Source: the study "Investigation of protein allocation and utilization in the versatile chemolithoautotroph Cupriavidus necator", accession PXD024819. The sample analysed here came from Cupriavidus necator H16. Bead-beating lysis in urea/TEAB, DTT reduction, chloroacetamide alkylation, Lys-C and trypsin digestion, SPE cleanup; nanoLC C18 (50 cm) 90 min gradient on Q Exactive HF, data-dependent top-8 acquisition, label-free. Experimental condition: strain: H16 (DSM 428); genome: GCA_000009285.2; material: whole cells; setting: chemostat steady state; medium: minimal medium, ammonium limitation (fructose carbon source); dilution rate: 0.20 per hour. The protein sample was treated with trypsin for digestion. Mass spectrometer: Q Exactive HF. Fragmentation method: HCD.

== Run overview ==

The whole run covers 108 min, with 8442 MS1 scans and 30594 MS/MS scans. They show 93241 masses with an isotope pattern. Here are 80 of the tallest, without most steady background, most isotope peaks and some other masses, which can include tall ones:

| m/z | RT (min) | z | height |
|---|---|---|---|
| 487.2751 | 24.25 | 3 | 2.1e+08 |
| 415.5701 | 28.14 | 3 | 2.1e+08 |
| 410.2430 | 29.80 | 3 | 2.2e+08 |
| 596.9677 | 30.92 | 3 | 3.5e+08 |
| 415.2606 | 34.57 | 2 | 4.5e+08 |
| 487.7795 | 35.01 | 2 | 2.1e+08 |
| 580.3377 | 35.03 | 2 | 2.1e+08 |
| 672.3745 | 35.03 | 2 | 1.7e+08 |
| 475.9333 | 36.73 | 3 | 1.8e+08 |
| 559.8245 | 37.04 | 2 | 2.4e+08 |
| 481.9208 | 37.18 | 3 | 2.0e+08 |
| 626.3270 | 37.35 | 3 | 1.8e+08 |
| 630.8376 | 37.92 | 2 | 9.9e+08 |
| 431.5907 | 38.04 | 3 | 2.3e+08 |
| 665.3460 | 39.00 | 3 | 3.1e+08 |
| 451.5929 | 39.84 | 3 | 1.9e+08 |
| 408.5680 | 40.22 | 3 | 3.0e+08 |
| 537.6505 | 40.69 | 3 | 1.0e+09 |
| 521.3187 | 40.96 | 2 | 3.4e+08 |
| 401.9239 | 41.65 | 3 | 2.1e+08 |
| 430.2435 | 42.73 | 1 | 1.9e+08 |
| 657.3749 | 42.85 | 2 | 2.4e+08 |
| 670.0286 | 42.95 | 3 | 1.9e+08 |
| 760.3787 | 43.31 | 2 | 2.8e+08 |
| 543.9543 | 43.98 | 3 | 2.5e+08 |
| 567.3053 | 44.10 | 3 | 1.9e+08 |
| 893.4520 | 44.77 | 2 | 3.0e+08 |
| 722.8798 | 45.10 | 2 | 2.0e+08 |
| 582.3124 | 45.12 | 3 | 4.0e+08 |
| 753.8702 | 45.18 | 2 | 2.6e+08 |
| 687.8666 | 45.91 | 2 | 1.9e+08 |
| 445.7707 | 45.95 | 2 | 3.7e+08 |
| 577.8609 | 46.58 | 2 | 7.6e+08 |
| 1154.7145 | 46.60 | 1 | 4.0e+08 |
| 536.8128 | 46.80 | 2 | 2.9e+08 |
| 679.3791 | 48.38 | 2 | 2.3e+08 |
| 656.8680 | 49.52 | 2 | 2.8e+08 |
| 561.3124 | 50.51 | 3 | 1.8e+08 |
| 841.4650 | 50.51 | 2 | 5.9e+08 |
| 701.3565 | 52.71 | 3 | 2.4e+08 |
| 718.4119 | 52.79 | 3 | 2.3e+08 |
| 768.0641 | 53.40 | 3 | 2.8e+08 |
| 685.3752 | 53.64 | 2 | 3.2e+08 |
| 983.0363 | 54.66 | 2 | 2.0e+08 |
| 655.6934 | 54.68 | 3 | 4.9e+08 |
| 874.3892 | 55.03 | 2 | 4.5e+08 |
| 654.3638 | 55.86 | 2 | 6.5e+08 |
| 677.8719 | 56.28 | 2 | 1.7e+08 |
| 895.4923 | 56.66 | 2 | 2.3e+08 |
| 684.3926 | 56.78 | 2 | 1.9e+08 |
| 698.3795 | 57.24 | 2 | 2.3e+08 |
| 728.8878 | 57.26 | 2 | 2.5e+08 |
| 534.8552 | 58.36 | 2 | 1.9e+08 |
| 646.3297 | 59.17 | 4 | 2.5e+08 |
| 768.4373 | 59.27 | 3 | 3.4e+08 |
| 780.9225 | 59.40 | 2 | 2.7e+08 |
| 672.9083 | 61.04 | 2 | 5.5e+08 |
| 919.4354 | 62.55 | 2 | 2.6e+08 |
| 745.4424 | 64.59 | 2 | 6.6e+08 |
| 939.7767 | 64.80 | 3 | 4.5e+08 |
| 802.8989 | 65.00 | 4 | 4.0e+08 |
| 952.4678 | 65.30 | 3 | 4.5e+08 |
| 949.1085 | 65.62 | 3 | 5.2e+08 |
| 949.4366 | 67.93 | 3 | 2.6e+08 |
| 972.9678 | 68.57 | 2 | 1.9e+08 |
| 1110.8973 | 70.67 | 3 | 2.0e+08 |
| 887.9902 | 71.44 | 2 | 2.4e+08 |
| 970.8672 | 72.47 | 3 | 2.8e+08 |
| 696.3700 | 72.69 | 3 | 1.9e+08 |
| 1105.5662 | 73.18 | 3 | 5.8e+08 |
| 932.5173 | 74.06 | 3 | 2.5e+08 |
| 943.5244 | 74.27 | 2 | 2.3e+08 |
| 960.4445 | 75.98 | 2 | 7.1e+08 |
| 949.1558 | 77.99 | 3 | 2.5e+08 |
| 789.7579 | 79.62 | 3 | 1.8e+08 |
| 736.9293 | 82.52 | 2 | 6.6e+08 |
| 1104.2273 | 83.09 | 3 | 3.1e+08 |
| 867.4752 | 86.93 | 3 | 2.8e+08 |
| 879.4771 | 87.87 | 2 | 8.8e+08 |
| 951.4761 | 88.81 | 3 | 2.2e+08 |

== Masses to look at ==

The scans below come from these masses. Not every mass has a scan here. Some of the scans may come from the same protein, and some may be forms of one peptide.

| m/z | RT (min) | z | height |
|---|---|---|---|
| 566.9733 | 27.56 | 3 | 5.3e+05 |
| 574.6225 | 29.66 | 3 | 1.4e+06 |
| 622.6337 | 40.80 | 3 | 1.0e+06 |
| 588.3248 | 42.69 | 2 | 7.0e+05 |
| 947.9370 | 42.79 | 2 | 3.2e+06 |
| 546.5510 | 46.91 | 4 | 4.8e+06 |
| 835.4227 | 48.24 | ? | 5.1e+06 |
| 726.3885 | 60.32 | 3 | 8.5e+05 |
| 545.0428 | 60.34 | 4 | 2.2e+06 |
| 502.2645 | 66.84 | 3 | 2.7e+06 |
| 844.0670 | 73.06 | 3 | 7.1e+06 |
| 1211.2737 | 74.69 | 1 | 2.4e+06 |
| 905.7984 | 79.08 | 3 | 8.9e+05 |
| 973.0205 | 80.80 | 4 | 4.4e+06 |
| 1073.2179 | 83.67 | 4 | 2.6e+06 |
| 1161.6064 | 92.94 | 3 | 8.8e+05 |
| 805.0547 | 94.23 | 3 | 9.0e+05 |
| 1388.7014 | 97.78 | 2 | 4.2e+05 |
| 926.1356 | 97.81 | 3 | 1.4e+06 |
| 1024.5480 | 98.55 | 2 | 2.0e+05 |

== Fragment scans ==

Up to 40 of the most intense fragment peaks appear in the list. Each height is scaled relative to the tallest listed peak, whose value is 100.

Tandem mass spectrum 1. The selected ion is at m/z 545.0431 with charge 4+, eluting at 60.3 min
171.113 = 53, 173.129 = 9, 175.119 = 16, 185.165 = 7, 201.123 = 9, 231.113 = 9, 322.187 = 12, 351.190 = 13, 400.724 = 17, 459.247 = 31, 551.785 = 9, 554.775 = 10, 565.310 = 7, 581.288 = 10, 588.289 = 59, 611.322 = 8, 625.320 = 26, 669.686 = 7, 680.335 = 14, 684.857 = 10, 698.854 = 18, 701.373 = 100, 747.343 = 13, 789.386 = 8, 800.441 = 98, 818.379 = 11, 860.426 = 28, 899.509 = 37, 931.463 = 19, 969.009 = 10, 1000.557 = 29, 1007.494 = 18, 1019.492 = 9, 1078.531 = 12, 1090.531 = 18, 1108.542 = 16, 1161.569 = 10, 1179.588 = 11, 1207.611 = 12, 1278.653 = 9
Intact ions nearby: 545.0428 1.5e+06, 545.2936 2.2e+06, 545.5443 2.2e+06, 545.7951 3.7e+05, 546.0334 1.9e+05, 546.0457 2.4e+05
Peptide call: VAAGFAREDLFTVVLEHFR, probability 99%
Protein: Molybdopterin oxidoreductase (H16_A3292, Q0K6K5)
Identified fragments: b2+ (171.113), int TV-CO (173.129), y1+ (175.119), int TV (201.123), y2+ (322.187), y5++ (351.190), y6++ (400.724), y3+ (459.247), y9-H2O++ (565.310), y4+ (588.289), y17+++ (669.686), y5+ (701.373), y6+ (800.441), y7+ (899.509), y8+ (1000.557), b12+ (1278.653)

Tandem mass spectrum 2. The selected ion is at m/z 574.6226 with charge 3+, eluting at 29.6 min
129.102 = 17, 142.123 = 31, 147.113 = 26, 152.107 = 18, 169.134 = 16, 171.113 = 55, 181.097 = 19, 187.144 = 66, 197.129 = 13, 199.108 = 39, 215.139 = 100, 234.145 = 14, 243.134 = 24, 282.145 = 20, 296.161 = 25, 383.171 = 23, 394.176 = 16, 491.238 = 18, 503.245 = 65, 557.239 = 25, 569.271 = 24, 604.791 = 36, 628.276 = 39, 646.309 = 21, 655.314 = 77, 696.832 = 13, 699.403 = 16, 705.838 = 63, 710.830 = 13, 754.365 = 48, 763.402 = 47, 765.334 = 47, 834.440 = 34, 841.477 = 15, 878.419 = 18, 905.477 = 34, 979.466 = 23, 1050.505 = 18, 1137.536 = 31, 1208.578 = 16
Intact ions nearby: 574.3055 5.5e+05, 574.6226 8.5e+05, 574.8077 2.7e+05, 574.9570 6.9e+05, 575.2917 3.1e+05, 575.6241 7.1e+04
Peptide call: LTPTTASATLHAYC[Carbamidomethyl]SK, probability 99%
Protein: DUF1845 domain-containing protein (E6A55_33690, A0AAF1D5T3)
Identified fragments: y1-H2O+ (129.102), y1+ (147.113), int TP-CO (171.113), int TP-H2O (181.097), a2+ (187.144), b2-H2O+ (197.129), int TP (199.108), b2+ (215.139), y2+ (234.145), y6++ (383.171), y3+ (394.176), y14+++ (503.245), y4+ (557.239), y10++ (569.271), y11++ (604.791), y5+ (628.276), y12-H2O++ (646.309), y12++ (655.314), y13-H2O++ (696.832), y13++ (705.838), y14++ (754.365), y6+ (765.334), y7+ (878.419), y8+ (979.466), y9+ (1050.505), y10+ (1137.536), y11+ (1208.578)

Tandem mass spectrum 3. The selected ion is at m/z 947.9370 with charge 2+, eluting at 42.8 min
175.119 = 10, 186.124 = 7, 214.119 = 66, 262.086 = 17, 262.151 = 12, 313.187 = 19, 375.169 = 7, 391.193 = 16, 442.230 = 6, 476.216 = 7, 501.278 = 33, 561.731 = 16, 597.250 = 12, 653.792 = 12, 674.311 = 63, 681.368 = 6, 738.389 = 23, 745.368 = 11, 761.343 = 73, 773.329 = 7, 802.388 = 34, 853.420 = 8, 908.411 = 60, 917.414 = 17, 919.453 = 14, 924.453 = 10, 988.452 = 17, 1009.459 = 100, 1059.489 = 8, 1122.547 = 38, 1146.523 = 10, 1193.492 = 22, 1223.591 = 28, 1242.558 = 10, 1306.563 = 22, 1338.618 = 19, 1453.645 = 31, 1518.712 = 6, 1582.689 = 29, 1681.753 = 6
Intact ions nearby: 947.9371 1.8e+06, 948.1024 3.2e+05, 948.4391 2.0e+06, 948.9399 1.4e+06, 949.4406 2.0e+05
Peptide call: no peptide assigned

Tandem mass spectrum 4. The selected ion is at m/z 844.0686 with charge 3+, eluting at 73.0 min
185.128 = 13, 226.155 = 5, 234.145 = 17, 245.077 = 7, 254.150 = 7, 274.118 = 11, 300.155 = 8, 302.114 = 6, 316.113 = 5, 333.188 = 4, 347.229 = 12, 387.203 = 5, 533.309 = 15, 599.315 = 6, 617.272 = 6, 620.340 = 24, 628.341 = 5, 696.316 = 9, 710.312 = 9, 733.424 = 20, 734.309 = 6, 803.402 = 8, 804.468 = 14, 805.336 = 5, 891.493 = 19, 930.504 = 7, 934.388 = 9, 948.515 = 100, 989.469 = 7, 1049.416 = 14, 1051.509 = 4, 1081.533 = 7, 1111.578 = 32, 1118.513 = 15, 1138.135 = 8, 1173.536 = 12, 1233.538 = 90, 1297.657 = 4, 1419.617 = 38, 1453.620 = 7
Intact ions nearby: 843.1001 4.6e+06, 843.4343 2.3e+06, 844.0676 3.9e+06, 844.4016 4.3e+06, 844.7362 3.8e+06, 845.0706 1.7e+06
Peptide call: ALDEAFRDAEDWYGSALSWLSK, probability 99%
Protein: DUF1845 domain-containing protein (E6A55_33690, A0AAF1D5T3)
Identified fragments: b2+ (185.128), y2+ (234.145), int DE (245.077), int SW (274.118), b3+ (300.155), int DW (302.114), int DEA (316.113), y3+ (347.229), int LSW (387.203), y4+ (533.309), b11++ (617.272), y5+ (620.340), b12++ (710.312), y6+ (733.424), b7+ (803.402), y7+ (804.468), y8+ (891.493), y9-H2O+ (930.504), y9+ (948.515), b9+ (989.469), y18++ (1051.509), y10+ (1111.578), b10+ (1118.513), y20++ (1173.536), b11+ (1233.538), y11+ (1297.657), b12+ (1419.617)

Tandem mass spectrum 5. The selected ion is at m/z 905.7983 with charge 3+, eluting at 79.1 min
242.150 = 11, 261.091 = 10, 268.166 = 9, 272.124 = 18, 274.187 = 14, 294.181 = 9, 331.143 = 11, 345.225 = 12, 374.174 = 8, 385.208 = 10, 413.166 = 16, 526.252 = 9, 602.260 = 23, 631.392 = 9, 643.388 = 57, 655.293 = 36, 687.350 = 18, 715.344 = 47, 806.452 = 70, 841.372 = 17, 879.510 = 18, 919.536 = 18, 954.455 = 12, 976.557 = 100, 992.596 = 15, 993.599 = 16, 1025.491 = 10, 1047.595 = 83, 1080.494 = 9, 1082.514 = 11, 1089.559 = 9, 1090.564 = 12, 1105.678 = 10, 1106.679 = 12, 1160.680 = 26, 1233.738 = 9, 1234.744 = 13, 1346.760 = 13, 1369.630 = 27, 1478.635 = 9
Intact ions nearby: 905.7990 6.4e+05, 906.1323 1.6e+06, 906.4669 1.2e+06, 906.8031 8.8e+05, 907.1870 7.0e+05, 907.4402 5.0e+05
Peptide call: AAEIC[Carbamidomethyl]GIPAEDIEWLAGLYGQLAVR, probability 99%
Protein: Molybdopterin oxidoreductase (H16_A3292, Q0K6K5)
Identified fragments: int QL (242.150), int GIP (268.166), b3+ (272.124), y2+ (274.187), int IC[Carbamidomethyl]G (331.143), y3+ (345.225), b4+ (385.208), int PAED (413.166), int PAEDI (526.252), b6+ (602.260), y6+ (643.388), int PAEDIE (655.293), a7+ (687.350), b7+ (715.344), y7+ (806.452), y8+ (919.536), y9+ (976.557), y10+ (1047.595), y11+ (1160.680), y12+ (1346.760), b13+ (1369.630)

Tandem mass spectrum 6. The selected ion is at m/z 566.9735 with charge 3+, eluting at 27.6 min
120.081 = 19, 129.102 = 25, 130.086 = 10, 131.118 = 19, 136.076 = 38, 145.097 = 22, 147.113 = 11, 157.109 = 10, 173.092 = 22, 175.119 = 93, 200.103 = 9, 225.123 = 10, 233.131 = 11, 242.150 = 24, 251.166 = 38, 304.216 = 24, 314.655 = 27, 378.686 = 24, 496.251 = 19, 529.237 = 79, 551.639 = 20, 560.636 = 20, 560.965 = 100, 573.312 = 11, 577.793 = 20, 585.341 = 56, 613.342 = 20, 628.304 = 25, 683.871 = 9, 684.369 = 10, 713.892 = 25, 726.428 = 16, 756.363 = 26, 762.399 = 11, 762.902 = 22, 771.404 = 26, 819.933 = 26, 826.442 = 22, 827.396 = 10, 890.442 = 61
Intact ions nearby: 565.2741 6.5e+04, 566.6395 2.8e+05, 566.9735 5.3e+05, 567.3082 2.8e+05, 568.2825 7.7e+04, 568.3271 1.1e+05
Peptide call: RDAADVQAQLEAVRR isolated at M+1, probability 99%
Protein: SMC family ATPase (PHG289, Q7WX53)
Identified fragments: y1-H2O+ (157.109), y1+ (175.119), int QA (200.103), int QL (242.150), y4++ (251.166), b6++ (314.655), b7++ (378.686), b5+ (529.237), parent-H2O+++ (560.636), parent-NH3+++ (560.965), y10++ (585.341), y5-NH3+ (613.342), b6+ (628.304), y13++ (713.892), y6-NH3+ (726.428), b7+ (756.363), b14++ (762.399), b14++ 13C (762.902), y14++ (771.404), b8+ (827.396)

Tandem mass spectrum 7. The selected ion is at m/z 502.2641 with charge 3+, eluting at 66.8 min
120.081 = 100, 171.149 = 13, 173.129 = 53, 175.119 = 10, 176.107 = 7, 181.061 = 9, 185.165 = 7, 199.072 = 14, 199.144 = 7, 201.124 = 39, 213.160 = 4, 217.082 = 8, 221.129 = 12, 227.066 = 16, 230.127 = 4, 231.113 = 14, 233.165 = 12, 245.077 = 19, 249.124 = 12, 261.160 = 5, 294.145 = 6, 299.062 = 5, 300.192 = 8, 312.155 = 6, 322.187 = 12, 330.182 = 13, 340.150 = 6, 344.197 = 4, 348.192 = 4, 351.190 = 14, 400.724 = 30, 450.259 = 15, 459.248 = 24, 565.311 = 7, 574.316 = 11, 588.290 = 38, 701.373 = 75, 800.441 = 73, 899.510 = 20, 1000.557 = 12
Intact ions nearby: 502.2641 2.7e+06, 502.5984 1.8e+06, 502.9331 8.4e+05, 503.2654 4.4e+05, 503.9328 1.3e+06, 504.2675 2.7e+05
Relative to scan 1, the neutral mass is about 672.37 Da lighter. Shared peaks include that scan's y3+, y4+, y5+, y5++, y6+, y6++, y7+ and y8+.
Peptide call: EDLFTVVLEHFR, probability 99%
Protein: Molybdopterin oxidoreductase (H16_A3292, Q0K6K5)
Identified fragments: immonium F (120.081), int VV-CO (171.149), int TV-CO (173.129), y1+ (175.119), int VL-CO (185.165), int VV (199.144), int TV (201.124), int VL (213.160), a2+ (217.082), int FT-CO (221.129), b2-H2O+ (227.066), y3++ (230.127), int FT-H2O (231.113), int LF-CO (233.165), b2+ (245.077), int FT (249.124), int LF (261.160), int TVV (300.192), y2+ (322.187), int FTV-H2O (330.182), b3-H2O+ (340.150), int FTV (348.192), y5++ (351.190), y6++ (400.724), y7++ (450.259), y3+ (459.248), y9-H2O++ (565.311), y9++ (574.316), y4+ (588.290), y5+ (701.373), y6+ (800.441), y7+ (899.510), y8+ (1000.557)

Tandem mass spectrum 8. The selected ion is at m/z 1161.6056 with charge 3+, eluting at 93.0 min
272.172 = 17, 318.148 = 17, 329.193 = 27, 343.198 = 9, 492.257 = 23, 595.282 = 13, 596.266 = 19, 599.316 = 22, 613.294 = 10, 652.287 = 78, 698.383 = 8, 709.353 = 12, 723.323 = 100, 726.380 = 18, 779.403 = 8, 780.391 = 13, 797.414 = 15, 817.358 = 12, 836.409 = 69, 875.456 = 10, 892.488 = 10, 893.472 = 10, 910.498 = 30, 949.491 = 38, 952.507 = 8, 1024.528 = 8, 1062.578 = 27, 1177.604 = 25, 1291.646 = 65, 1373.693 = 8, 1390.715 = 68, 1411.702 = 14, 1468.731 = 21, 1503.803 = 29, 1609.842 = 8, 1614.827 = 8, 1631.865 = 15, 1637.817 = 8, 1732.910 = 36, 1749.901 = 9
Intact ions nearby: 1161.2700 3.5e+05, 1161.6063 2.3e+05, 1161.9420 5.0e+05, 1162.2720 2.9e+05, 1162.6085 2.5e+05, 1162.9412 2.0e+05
Peptide call: GLGNDGVIALSIDDAGPAITQIVNDLLLAC[Carbamidomethyl]YGPR isolated at M+1, probability 99%
Protein: SMC family ATPase (PHG289, Q7WX53)
Identified fragments: y2+ (272.172), y3+ (329.193), int ITQ (343.198), y4+ (492.257), b7-H2O+ (595.282), b7-NH3+ (596.266), b7+ (613.294), y5+ (652.287), a8+ (698.383), b8-NH3+ (709.353), y6+ (723.323), b8+ (726.380), b9-H2O+ (779.403), b9-NH3+ (780.391), b9+ (797.414), y7+ (836.409), b10-H2O+ (892.488), b10-NH3+ (893.472), b10+ (910.498), y8+ (949.491), y9+ (1062.578), y10+ (1177.604), y11+ (1291.646), y12-NH3+ (1373.693), y12+ (1390.715), b15+ (1411.702), b16+ (1468.731), y13+ (1503.803), y14-NH3+ (1614.827), y14+ (1631.865), y15+ (1732.910), b19+ (1749.901)

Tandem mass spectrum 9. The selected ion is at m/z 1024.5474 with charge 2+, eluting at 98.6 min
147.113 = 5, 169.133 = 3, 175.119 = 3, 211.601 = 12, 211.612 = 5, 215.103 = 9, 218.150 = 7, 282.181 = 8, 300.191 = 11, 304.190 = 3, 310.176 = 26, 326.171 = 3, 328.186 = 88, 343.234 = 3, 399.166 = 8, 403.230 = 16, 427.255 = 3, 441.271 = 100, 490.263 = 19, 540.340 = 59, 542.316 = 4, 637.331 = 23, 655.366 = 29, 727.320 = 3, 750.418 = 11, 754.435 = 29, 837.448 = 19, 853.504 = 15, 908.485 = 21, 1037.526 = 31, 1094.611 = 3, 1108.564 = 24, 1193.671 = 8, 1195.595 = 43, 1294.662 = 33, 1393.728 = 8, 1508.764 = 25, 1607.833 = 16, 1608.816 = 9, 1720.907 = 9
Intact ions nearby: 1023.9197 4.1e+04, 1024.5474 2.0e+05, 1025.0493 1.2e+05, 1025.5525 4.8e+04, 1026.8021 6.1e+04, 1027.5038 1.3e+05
Peptide call: [Acetyl]-ATILVDVVSAEASIFSGQAK, probability 99%
Protein: ATP synthase epsilon chain (atpC, Q0K5M8)
Identified fragments: y1+ (147.113), b2+ (215.103), y2+ (218.150), a3+ (300.191), b3-H2O+ (310.176), b3+ (328.186), y4+ (403.230), int LVDV (427.255), b4+ (441.271), y5+ (490.263), b5+ (540.340), y6+ (637.331), b6+ (655.366), y7+ (750.418), b7+ (754.435), y8+ (837.448), b8+ (853.504), y9+ (908.485), y10+ (1037.526), y11+ (1108.564), y12+ (1195.595), y13+ (1294.662), y14+ (1393.728), y15+ (1508.764), y16+ (1607.833), y17+ (1720.907)

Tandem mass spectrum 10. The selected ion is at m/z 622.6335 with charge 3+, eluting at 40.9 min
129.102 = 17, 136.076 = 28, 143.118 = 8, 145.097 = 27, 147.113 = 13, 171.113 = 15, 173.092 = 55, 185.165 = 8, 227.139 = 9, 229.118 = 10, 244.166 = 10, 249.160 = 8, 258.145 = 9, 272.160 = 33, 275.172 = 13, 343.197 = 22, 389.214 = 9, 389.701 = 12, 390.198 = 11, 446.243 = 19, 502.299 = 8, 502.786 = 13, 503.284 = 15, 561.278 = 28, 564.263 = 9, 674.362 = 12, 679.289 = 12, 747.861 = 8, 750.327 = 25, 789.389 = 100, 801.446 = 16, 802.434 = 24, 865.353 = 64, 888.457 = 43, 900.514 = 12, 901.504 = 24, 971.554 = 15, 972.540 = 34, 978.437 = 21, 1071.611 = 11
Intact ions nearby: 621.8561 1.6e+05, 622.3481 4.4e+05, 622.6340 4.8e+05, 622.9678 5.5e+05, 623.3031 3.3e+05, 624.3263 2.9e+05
Peptide call: REGFAIDVIDADNDSTK, probability 99%
Protein: SMC family ATPase (PHG289, Q7WX53)
Identified fragments: y1-H2O+ (129.102), y1+ (147.113), b5+ (561.278), y5+ (564.263), b6+ (674.362), y6+ (679.289), y7+ (750.327), b7+ (789.389), y8+ (865.353), b8+ (888.457), y9+ (978.437)

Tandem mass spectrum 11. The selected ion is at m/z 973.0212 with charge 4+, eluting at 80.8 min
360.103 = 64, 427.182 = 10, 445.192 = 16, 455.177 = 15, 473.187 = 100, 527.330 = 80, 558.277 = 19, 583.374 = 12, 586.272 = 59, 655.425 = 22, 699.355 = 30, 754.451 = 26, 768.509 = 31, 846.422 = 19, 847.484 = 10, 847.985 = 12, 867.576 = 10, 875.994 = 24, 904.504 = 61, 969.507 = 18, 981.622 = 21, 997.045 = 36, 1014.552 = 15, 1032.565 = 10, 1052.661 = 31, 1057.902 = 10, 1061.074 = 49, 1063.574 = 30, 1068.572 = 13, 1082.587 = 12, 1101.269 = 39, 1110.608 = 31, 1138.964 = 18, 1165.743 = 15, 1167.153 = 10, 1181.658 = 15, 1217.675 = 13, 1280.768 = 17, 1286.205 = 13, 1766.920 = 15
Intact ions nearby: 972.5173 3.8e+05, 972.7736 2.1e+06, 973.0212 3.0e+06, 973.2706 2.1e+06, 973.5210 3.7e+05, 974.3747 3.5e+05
Peptide call: unidentified

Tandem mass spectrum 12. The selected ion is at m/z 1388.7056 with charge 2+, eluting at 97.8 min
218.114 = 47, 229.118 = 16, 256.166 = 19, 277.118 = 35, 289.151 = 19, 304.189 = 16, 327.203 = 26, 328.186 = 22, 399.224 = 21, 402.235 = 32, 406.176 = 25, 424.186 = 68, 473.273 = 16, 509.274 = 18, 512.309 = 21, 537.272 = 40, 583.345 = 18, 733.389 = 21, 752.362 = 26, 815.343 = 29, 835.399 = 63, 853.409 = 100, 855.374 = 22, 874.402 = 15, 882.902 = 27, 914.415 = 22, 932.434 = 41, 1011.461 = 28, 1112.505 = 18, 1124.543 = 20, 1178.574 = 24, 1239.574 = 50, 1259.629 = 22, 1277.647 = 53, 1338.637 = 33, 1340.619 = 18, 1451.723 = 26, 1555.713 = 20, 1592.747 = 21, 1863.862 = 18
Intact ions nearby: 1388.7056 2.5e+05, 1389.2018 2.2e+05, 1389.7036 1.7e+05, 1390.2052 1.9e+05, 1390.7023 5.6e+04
Peptide call: EFFISQTPDLVDEADGVIDVLALAAQ, probability 99%
Protein: SMC family ATPase (PHG289, Q7WX53)
Identified fragments: y2+ (218.114), int DL (229.118), int ALA (256.166), b2+ (277.118), y3+ (289.151), int ALAA (327.203), int DLV (328.186), int DVLA (399.224), y4+ (402.235), b3-H2O+ (406.176), b3+ (424.186), y5+ (473.273), a4+ (509.274), b4+ (537.272), b6+ (752.362), b7-H2O+ (835.399), b7+ (853.409), b10+ (1178.574), b11-H2O+ (1259.629), b11+ (1277.647), b14+ (1592.747), b17+ (1863.862)

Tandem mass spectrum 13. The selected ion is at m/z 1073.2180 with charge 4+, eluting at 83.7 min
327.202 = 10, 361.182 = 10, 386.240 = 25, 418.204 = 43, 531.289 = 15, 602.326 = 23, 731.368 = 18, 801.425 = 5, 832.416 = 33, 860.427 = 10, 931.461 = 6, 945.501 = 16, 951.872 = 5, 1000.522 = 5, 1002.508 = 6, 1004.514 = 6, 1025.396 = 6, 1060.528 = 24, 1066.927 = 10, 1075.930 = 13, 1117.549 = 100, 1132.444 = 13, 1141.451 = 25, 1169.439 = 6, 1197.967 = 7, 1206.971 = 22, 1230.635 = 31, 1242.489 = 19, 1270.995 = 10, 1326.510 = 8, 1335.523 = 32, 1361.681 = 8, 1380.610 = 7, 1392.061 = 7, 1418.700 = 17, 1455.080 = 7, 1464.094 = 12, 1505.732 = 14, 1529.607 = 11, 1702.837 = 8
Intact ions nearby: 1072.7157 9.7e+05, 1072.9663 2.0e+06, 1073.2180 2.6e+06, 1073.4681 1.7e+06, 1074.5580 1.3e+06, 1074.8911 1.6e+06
Peptide call: no confident match

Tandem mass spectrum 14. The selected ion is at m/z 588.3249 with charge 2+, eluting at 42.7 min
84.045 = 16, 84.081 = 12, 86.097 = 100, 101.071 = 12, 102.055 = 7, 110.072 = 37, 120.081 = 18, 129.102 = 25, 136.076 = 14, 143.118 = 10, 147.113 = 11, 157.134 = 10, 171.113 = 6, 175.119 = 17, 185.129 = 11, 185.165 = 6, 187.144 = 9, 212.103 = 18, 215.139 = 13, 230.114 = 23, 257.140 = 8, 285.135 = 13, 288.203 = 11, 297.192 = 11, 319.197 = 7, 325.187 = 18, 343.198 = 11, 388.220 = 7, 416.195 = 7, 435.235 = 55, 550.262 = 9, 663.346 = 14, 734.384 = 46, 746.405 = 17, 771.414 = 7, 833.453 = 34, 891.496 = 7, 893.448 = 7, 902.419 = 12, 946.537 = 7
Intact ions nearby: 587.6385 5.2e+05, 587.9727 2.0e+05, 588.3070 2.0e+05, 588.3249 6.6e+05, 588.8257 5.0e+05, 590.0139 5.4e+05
Peptide call: GATLVAIDPYR, probability 99%
Protein: Molybdopterin oxidoreductase (H16_A3292, Q0K6K5)
Identified fragments: immonium L/I (86.097), a2+ (101.071), immonium Y (136.076), int VA-CO (143.118), int AI-CO (157.134), int VA (171.113), y1+ (175.119), int AI (185.129), int TL-CO (187.144), b3-H2O+ (212.103), int TL (215.139), b3+ (230.114), b4-H2O+ (325.187), b4+ (343.198), y3+ (435.235), y4+ (550.262), y5+ (663.346), y6+ (734.384), y7+ (833.453), y8+ (946.537)

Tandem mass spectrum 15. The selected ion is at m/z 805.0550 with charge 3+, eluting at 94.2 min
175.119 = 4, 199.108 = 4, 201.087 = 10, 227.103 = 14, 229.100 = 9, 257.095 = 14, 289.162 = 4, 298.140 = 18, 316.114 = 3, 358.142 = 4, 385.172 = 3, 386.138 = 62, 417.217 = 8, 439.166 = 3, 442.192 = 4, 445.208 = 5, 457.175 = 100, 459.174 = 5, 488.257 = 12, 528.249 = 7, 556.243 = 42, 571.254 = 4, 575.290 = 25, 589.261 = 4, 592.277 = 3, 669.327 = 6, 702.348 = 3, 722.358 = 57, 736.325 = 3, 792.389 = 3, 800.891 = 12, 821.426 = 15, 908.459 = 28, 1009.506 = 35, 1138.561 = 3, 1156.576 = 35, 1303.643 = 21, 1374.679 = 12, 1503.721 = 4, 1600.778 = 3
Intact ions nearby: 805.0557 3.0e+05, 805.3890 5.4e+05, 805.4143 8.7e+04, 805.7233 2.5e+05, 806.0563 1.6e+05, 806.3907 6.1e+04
Peptide call: C[Pyro-carbamidomethyl]LEAVLGSPEAFFTSVFSAQNR, probability 75%; alternatively other, probability 25%
Protein: SMC family ATPase (PHG289, Q7WX53), if the peptide is right
Identified fragments: y1+ (175.119), int PE-CO (199.108), int EA (201.087), int PE (227.103), a2+ (229.100), b2+ (257.095), y2+ (289.162), int PEA (298.140), a3+ (358.142), int SPEA (385.172), b3+ (386.138), y3+ (417.217), b4-H2O+ (439.166), int PEAF (445.208), b4+ (457.175), y4+ (488.257), a5+ (528.249), b5+ (556.243), y5+ (575.290), int PEAFF (592.277), b6+ (669.327), y6+ (722.358), y14++ (800.891), y7+ (821.426), y8+ (908.459), y9+ (1009.506), y10-H2O+ (1138.561), y10+ (1156.576), y11+ (1303.643), y12+ (1374.679), y13+ (1503.721), y14+ (1600.778)

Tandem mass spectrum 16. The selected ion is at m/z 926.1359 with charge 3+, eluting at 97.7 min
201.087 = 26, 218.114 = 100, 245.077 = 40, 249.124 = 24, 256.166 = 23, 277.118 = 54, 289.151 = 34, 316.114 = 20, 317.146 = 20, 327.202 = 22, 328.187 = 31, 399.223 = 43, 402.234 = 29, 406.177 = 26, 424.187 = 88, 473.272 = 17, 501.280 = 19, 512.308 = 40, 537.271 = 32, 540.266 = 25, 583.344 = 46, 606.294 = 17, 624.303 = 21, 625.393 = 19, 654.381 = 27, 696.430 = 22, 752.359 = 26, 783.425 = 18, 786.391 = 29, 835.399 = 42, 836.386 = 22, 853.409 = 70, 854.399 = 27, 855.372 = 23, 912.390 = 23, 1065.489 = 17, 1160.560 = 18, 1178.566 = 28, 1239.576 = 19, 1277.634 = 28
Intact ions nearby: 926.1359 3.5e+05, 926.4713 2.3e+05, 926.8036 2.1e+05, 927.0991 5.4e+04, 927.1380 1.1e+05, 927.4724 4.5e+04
The same neutral mass as scan 12, in a different charge state and at about the same time. Shared peaks include that scan's b6+, b7+, b10+, b11+, y2+, y3+, y4+ and y5+.
Peptide call: EFFISQTPDLVDEADGVIDVLALAAQ, probability 99%
Protein: SMC family ATPase (PHG289, Q7WX53)
Identified fragments: y2-NH3+ (201.087), y2+ (218.114), int DE (245.077), a2+ (249.124), int ALA (256.166), b2+ (277.118), y3+ (289.151), int DEA (316.114), int SQT (317.146), int ALAA (327.202), int DLV (328.187), int DVLA (399.223), y4+ (402.234), b3-H2O+ (406.177), b3+ (424.187), y5+ (473.272), b4+ (537.271), int PDLVD (540.266), b5-H2O+ (606.294), b5+ (624.303), b6+ (752.359), y8-NH3+ (783.425), b7-H2O+ (835.399), b7-NH3+ (836.386), b7+ (853.409), b9+ (1065.489), b10-H2O+ (1160.560), b10+ (1178.566), b11+ (1277.634)

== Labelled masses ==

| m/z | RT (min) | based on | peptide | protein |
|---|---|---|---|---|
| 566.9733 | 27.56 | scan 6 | RDAADVQAQLEAVRR isolated at M+1 | PHG289 |
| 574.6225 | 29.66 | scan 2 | LTPTTASATLHAYC[Carbamidomethyl]SK | DUF1845 domain-containing protein (A0AAF1D5T3) |
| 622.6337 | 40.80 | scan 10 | REGFAIDVIDADNDSTK | PHG289 |
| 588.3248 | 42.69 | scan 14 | GATLVAIDPYR | Molybdopterin oxidoreductase (Q0K6K5) |
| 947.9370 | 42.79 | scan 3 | not assigned | - |
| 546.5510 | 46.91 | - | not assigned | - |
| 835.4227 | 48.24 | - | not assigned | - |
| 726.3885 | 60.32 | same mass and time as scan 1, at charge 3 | VAAGFAREDLFTVVLEHFR | Molybdopterin oxidoreductase (Q0K6K5) |
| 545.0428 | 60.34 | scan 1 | VAAGFAREDLFTVVLEHFR | Molybdopterin oxidoreductase (Q0K6K5) |
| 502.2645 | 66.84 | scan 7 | EDLFTVVLEHFR | Molybdopterin oxidoreductase (Q0K6K5) |
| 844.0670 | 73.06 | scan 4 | ALDEAFRDAEDWYGSALSWLSK | DUF1845 domain-containing protein (A0AAF1D5T3) |
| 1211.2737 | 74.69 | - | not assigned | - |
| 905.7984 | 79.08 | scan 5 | AAEIC[Carbamidomethyl]GIPAEDIEWLAGLYGQLAVR | Molybdopterin oxidoreductase (Q0K6K5) |
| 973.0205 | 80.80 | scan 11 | not assigned | - |
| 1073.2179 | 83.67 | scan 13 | not assigned | - |
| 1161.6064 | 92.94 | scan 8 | GLGNDGVIALSIDDAGPAITQIVNDLLLAC[Carbamidomethyl]YGPR isolated at M+1 | PHG289 |
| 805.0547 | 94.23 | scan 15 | C[Pyro-carbamidomethyl]LEAVLGSPEAFFTSVFSAQNR (uncertain) | PHG289, if the peptide is right |
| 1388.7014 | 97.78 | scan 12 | EFFISQTPDLVDEADGVIDVLALAAQ | PHG289 |
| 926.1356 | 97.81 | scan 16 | EFFISQTPDLVDEADGVIDVLALAAQ | PHG289 |
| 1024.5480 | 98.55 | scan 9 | [Acetyl]-ATILVDVVSAEASIFSGQAK | atpC |

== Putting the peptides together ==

- Scans 1, 5, 7 and 14: 4 peptides of Molybdopterin oxidoreductase (H16_A3292, Q0K6K5). These scans cover residues 193-203, 265-289 and 404-422 of its 702 residues.
- Scans 2 and 4: 2 peptides of DUF1845 domain-containing protein (E6A55_33690, A0AAF1D5T3). These scans cover residues 29-44 and 71-92 of its 188 residues.
- Scans 6, 8, 10, 12 and 16: 4 peptides of SMC family ATPase (PHG289, Q7WX53). These scans cover residues 518-532, 614-647, 664-680 and 749-774 of its 774 residues. Scan 15 may belong here too.